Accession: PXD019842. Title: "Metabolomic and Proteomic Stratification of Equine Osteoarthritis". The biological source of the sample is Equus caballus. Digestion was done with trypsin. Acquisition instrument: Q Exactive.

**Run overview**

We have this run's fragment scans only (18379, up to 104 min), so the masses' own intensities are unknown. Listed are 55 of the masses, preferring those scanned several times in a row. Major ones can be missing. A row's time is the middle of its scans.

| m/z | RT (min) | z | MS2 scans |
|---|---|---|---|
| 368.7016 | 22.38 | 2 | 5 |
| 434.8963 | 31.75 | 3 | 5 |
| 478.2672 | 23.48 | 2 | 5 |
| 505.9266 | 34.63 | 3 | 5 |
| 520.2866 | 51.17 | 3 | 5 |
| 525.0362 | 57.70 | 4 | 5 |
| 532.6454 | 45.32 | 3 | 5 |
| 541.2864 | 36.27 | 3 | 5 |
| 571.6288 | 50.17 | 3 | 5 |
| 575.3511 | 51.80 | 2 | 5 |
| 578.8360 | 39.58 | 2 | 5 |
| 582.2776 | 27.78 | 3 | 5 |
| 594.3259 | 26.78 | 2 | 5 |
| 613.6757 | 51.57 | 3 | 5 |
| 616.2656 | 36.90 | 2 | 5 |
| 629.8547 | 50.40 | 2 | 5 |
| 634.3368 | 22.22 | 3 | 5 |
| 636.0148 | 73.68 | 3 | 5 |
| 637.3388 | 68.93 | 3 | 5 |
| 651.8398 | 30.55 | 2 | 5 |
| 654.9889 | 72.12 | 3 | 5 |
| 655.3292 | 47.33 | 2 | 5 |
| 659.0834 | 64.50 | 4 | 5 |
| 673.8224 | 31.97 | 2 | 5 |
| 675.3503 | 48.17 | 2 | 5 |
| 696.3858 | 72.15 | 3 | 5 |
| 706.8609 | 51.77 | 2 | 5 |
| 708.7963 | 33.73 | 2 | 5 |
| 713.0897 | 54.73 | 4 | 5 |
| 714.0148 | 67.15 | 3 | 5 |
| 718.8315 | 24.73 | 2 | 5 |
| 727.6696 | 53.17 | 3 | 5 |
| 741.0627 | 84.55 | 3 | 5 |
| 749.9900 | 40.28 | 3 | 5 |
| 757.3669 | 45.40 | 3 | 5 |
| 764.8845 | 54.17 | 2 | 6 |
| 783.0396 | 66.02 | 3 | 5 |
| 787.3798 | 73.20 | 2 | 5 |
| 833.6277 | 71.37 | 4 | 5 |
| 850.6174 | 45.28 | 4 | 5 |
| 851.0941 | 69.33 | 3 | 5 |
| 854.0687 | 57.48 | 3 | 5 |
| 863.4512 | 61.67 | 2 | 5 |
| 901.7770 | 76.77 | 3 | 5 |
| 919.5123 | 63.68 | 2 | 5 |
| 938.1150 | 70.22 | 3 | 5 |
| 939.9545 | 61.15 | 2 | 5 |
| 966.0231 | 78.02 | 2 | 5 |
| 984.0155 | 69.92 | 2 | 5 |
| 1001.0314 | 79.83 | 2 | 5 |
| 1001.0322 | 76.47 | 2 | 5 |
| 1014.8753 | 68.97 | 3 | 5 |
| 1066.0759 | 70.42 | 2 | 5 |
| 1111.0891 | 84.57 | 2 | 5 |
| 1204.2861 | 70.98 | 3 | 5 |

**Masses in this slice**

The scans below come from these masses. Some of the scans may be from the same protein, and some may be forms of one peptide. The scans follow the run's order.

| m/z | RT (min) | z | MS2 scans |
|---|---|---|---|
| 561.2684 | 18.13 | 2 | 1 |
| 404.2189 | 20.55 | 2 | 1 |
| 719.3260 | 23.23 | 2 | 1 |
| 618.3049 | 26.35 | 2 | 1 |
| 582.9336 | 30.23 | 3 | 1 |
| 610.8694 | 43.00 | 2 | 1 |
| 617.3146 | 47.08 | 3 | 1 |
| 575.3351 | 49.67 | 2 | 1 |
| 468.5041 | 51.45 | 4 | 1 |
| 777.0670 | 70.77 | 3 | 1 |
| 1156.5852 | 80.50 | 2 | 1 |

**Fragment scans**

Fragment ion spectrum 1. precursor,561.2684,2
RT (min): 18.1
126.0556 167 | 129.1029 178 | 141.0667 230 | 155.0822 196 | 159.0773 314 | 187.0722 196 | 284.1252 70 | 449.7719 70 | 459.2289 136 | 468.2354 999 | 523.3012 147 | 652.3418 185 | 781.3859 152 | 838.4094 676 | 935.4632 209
Ions assigned: 523.30: y4 | 652.34: y5 +E | 781.39: y6 +E | 838.41: y7 +G | 935.46: y8 +P | 468.24: y8++ | 187.07: b2 +GE | 284.13: b3 +P | 129.10: y1-H2O | 459.23: y8-H2O++ | 159.08: a2 | 155.08: int. PG
Candidate sequences:
- GEPGEEGRYK	0.99
From: Adiponectin B (ADIB, A0A3B0ITF5)

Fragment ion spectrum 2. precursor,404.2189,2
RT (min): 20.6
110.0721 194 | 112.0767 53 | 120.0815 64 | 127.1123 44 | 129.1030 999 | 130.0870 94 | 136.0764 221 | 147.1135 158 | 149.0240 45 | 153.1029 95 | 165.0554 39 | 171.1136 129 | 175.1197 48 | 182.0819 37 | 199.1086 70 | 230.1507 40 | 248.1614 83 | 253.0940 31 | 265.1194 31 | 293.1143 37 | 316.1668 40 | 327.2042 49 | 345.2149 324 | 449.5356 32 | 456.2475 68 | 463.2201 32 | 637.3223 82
Ions assigned: none
Candidate sequences: no reliable match

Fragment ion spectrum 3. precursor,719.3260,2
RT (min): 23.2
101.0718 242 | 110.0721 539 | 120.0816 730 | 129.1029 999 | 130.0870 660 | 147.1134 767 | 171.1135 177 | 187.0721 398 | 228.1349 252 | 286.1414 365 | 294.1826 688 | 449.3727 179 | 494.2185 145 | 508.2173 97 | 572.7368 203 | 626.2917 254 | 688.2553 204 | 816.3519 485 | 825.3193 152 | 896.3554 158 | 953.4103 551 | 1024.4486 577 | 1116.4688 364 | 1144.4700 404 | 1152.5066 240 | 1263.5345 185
Ions assigned: 147.11: y1 +K | 294.18: y2 +F | 816.35: y7 | 953.41: y8 +H | 1024.45: y9 +A | 1152.51: y10 +Q | 626.29: y11++ +V | 187.07: b2 +AD | 286.14: b3 +V | 508.22: b10++ | 1144.47: b11 +E | 572.74: b11++ | 129.10: y1-H2O | 130.09: y1-NH3 | 1116.47: a11 | 228.13: int. VQ | 101.07: imm. Q | 110.07: imm. H | 120.08: imm. F
Candidate sequences:
- ADVQAHGEGQEFK plus a sodium ion in place of a proton (+21.982 Da), site not determined	0.90
From: Inter-alpha-trypsin inhibitor heavy chain H1 (ITIH1, A0A9L0S1S1)

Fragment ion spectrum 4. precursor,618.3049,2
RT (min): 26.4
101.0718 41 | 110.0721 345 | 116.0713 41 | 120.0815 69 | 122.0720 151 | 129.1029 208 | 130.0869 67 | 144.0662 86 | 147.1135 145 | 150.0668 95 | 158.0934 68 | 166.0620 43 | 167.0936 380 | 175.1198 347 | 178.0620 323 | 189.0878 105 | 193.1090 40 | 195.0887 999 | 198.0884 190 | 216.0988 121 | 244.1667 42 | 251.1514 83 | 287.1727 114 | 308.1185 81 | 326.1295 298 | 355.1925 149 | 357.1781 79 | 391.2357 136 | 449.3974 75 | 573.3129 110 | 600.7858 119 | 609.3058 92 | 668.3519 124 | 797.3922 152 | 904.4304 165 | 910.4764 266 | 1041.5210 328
Ions assigned: 175.12: y1 +R | 668.35: y5 | 797.39: y6 +E | 910.48: y7 +L | 1041.52: y8 +M | 195.09: b2 +GH | 326.13: b3 +M | 158.09: y1-NH3 | 308.12: b3-H2O | 167.09: a2 | 251.15: int. HI | 357.18: int. LEN | 110.07: imm. H
Candidate sequences:
- GHMLENHIER	0.99
From: Inter-alpha-trypsin inhibitor heavy chain H1 (ITIH1, A0A9L0S1S1)

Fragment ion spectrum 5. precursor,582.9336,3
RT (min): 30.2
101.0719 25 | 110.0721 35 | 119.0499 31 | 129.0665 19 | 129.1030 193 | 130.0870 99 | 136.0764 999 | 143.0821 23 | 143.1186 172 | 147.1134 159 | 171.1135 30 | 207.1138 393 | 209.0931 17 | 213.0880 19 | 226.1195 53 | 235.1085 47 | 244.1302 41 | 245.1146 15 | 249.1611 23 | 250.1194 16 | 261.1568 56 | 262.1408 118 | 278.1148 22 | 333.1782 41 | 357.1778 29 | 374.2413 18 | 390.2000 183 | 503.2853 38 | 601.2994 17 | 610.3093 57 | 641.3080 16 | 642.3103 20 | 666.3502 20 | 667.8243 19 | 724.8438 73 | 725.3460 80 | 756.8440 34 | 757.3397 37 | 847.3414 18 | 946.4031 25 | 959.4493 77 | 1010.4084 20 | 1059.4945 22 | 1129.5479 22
Ions assigned: 147.11: y1 +K | 262.14: y2 +D | 333.18: y3 +A | 390.20: y4 +G | 503.29: y5 +I | 666.35: y6 +Y | 642.31: y11++ | 756.84: y13++ +ND | 235.11: b2 +AY | 129.10: y1-H2O | 130.09: y1-NH3 | 244.13: y2-H2O | 245.11: y2-NH3 | 610.31: y11-CH4SO++ | 724.84: y13-CH4SO++ | 207.11: a2 | 101.07: int. GA-CO | 129.07: int. GA | 143.12: int. IG-CO | 171.11: int. IG | 250.12: int. YN-CO | 278.11: int. YN | 357.18: int. IGAD | 136.08: imm. Y | 725.35: y13-CH4SO++ 13C | 757.34: y13++ 13C
Candidate sequences:
- AYNDM(ox)REANYIGADK	0.99
From: Serum amyloid A protein (SAA1, P19857)

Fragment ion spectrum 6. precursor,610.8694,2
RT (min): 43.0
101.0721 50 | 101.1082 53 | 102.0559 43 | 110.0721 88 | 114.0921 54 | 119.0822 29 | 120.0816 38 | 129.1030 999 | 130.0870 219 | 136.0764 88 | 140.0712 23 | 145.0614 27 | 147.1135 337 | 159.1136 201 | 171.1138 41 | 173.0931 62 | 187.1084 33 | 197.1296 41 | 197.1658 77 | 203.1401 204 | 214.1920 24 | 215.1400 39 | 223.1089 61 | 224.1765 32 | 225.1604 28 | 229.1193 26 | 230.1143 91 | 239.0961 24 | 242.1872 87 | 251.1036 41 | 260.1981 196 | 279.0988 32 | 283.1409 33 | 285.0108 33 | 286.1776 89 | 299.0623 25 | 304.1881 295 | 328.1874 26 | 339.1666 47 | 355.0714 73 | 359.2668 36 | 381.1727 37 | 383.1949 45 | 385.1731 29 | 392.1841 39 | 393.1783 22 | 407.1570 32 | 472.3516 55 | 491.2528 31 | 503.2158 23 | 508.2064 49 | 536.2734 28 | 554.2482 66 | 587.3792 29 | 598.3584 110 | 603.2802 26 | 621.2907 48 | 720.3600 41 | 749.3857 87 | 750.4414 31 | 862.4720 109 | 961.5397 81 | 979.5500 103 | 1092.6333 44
Ions assigned: 147.11: y1 +K | 260.20: y2 +I | 359.27: y3 +V | 472.35: y4 +L | 587.38: y5 +D | 750.44: y6 +Y | 979.55: y8 +TQ | 1092.63: y9 +L | 242.19: b2 +KL | 749.39: b6 | 862.47: b7 +L | 961.54: b8 +V | 129.10: y1-H2O | 130.09: y1-NH3 | 224.18: b2-H2O | 225.16: b2-NH3 | 101.11: a1 | 214.19: a2 | 328.19: int. DLV | 392.18: int. YDL | 393.18: int. TQY | 407.16: int. QYD | 491.25: int. YDLV | 508.21: int. TQYD | 101.07: imm. Q | 136.08: imm. Y
Candidate sequences:
- KLTQYDLVIK	0.99
From: Inter-alpha-trypsin inhibitor heavy chain H1 (ITIH1, A0A9L0S1S1)

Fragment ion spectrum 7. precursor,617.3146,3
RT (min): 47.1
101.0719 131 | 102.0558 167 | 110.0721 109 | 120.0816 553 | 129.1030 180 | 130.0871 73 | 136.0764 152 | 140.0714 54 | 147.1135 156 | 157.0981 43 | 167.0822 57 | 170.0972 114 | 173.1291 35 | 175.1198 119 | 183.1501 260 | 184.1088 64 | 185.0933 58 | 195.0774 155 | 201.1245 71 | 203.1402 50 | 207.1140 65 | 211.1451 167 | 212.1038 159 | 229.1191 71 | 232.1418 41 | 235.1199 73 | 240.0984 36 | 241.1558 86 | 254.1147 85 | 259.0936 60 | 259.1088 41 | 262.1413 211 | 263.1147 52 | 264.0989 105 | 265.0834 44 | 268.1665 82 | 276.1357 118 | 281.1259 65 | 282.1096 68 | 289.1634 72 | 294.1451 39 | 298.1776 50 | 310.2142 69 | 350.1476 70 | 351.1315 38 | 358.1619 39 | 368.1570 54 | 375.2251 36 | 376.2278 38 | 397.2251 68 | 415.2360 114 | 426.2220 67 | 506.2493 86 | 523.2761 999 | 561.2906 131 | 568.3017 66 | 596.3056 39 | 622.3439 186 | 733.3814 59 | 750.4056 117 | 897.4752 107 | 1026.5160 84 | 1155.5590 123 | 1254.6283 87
Ions assigned: 175.12: y1 +R | 289.16: y2 +N | 426.22: y3 +H | 523.28: y4 +P | 262.14: y4++ | 622.34: y5 +V | 750.41: y6 +Q | 897.48: y7 +F | 1026.52: y8 +E | 1155.56: y9 +E | 1254.63: y10 +V | 212.10: b2 +NP | 596.31: b6 | 506.25: y4-NH3 | 733.38: y6-NH3 | 195.08: b2-NH3 | 281.13: b3-H2O | 282.11: b3-NH3 | 368.16: b4-H2O | 184.11: a2 | 157.10: int. PS-CO | 167.08: int. PS-H2O | 183.15: int. PI-CO | 185.09: int. PS | 201.12: int. VE-CO | 211.15: int. PI | 229.12: int. VE | 235.12: int. PH | 259.09: int. EE | 276.14: int. FQ | 298.18: int. SPI | 310.21: int. PIV | 358.16: int. VEE | 568.30: int. PIVEE | 101.07: imm. Q | 102.06: imm. E | 110.07: imm. H | 120.08: imm. F
Candidate sequences:
- NPSSPIVEEFQVPHNR	0.99
From: Complement C1s subcomponent (C1S, A0A9L0SXE9)

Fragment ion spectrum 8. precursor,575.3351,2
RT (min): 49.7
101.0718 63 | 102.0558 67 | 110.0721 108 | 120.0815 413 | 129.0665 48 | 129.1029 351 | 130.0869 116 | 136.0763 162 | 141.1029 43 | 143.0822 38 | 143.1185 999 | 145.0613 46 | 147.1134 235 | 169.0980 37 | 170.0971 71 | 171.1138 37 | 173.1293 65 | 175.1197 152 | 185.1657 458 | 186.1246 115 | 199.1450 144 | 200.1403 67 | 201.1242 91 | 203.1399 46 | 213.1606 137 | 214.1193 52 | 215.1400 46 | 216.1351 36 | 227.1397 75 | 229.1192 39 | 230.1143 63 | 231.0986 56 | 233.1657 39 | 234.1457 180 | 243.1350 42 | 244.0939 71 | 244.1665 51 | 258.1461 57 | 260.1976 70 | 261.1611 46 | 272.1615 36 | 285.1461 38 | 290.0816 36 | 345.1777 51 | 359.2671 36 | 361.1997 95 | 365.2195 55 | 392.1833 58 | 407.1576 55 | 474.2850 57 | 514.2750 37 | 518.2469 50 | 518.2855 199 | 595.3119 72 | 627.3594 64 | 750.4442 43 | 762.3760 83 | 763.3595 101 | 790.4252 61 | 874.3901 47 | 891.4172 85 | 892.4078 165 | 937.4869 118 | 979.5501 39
Relative to scan 6, the neutral mass is about 71.07 Da lighter. Shared peaks include scan 6's y1, y2, y3, y6 and y8. Shifted by that mass: that scan's b2 to 171.11 (b1 here).
Ions assigned: 147.11: y1 +K | 260.20: y2 +I | 359.27: y3 +V | 750.44: y6 +YDL | 979.55: y8 +TQ | 171.11: b1 +(cam)-L | 272.16: b2 +T | 129.10: y1-H2O | 130.09: y1-NH3 | 143.12: a1 | 244.17: a2 | 392.18: int. YDL | 407.16: int. QYD | 101.07: imm. Q | 136.08: imm. Y
Candidate sequences:
- (cam)-LTQYDLVIK	0.70
- something unlisted	0.30
From: Inter-alpha-trypsin inhibitor heavy chain H1 (ITIH1, A0A9L0S1S1), if the peptide is right

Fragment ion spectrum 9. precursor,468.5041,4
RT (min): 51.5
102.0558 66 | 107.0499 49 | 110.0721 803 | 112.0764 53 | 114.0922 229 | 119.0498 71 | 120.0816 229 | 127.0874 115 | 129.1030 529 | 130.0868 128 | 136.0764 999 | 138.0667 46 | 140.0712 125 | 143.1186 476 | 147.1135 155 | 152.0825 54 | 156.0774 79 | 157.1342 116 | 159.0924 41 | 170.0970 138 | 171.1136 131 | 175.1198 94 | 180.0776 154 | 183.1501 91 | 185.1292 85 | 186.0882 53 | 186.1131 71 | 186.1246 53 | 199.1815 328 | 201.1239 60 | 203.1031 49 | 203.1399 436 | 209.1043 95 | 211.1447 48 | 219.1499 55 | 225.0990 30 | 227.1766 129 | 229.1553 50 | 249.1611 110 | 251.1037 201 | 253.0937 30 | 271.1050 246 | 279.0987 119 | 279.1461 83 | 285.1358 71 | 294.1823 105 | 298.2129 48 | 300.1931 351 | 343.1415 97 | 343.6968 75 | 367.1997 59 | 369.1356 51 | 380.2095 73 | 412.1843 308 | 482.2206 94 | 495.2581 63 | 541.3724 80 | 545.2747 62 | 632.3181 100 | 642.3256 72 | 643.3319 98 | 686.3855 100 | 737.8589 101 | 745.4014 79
Ions assigned: 147.11: y1 +K | 367.20: y3 +GY | 495.26: y4 +Q | 632.32: y5 +H | 745.40: y6 +I | 737.86: y12++ | 227.18: b2 +LL | 298.21: b3 +A | 129.10: y1-H2O | 130.09: y1-NH3 | 199.18: a2 | 110.07: imm. H | 136.08: imm. Y
Candidate sequences:
- LLAVDYINSHIHQGYK	0.98
From: Alpha-2-HS-glycoprotein (AHSG, A0A5F5Q0V8)

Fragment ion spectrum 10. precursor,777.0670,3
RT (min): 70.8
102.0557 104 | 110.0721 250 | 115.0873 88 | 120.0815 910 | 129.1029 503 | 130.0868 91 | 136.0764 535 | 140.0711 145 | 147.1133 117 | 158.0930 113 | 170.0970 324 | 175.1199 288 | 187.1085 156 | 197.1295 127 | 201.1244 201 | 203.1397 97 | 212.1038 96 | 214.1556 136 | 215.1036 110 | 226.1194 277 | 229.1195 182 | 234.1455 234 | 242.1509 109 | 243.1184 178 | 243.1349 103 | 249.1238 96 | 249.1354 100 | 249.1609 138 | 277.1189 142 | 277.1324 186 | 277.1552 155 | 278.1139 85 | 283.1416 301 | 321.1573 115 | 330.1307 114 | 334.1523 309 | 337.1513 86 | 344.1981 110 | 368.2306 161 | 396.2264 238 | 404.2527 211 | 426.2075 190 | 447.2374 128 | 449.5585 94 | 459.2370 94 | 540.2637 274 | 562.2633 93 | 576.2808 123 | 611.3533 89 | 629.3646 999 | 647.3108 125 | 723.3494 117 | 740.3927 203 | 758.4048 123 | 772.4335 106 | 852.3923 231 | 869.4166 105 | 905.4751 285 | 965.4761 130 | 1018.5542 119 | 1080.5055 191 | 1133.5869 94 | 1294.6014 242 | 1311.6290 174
Ions assigned: 147.11: y1 +K | 234.15: y2 +S | 404.25: y4 +GI | 629.36: y6 +PQ | 758.40: y7 +E | 905.48: y8 +F | 1018.55: y9 +I | 1133.59: y10 +D | 242.15: b2 +QL | 869.42: b7 | 1311.63: b11 | 129.10: y1-H2O | 130.09: y1-NH3 | 611.35: y6-H2O | 740.39: y7-H2O | 576.28: b5-NH3 | 723.35: b6-NH3 | 852.39: b7-NH3 | 426.21: b7-H2O++ | 965.48: b8-NH3 | 1080.51: b9-NH3 | 540.26: b9-H2O++ | 1294.60: b11-NH3 | 647.31: b11-H2O++ | 214.16: a2 | 187.11: int. VD-CO | 201.12: int. IS | 215.10: int. VD | 226.12: int. PQ | 229.12: int. ID | 243.13: int. EI | 249.12: int. FE-CO | 277.12: int. FE | 283.14: int. PQG | 330.13: int. DVD | 396.23: int. PQGI | 102.06: imm. E | 110.07: imm. H | 120.08: imm. F
Candidate sequences:
- QLVDHFEIDVDIFEPQGISK	0.99
From: Inter-alpha-trypsin inhibitor heavy chain H1 (ITIH1, A0A9L0S1S1)

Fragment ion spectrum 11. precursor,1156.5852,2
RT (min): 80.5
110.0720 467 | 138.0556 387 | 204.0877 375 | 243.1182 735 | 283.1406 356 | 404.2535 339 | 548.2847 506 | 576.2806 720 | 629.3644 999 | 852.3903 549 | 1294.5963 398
Against scan 10, this peptide measures about 17.02 Da lighter. The peaks in common include that scan's y4 and y6. Shifted by that mass: that scan's b7 to 852.39, b11 to 1294.60.
Ions assigned: 404.25: y4 | 629.36: y6 +PQ | 576.28: b5 | 852.39: b7 +FE | 1294.60: b11 | 548.28: a5 | 283.14: int. PQG | 110.07: imm. H
Candidate sequences:
- (pyro)-QLVDHFEIDVDIFEPQGISK	0.90
From: Inter-alpha-trypsin inhibitor heavy chain H1 (ITIH1, A0A9L0S1S1)

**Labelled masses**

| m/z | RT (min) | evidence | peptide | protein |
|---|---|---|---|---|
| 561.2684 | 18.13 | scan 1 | GEPGEEGRYK | ADIB |
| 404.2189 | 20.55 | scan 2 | unlabelled | - |
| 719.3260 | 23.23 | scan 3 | ADVQAHGEGQEFK plus a sodium ion in place of a proton (+21.982 Da), site not determined | ITIH1 |
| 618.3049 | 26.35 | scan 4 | GHMLENHIER | ITIH1 |
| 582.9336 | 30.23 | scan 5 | AYNDM(ox)REANYIGADK | SAA1 |
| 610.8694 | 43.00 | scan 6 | KLTQYDLVIK | ITIH1 |
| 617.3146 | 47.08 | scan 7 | NPSSPIVEEFQVPHNR | C1S |
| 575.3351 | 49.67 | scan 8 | (cam)-LTQYDLVIK (uncertain) | ITIH1, if the peptide is right |
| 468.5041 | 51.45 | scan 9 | LLAVDYINSHIHQGYK | AHSG |
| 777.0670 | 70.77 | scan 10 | QLVDHFEIDVDIFEPQGISK | ITIH1 |
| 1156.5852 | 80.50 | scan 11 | (pyro)-QLVDHFEIDVDIFEPQGISK | ITIH1 |

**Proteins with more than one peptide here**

- Scans 3, 4, 6, 10 and 11: 4 peptides of Inter-alpha-trypsin inhibitor heavy chain H1 (ITIH1, A0A9L0S1S1). These scans cover residues 170-179, 184-203, 524-536 and 554-563 of its 908 residues. Scan 8 may belong here too.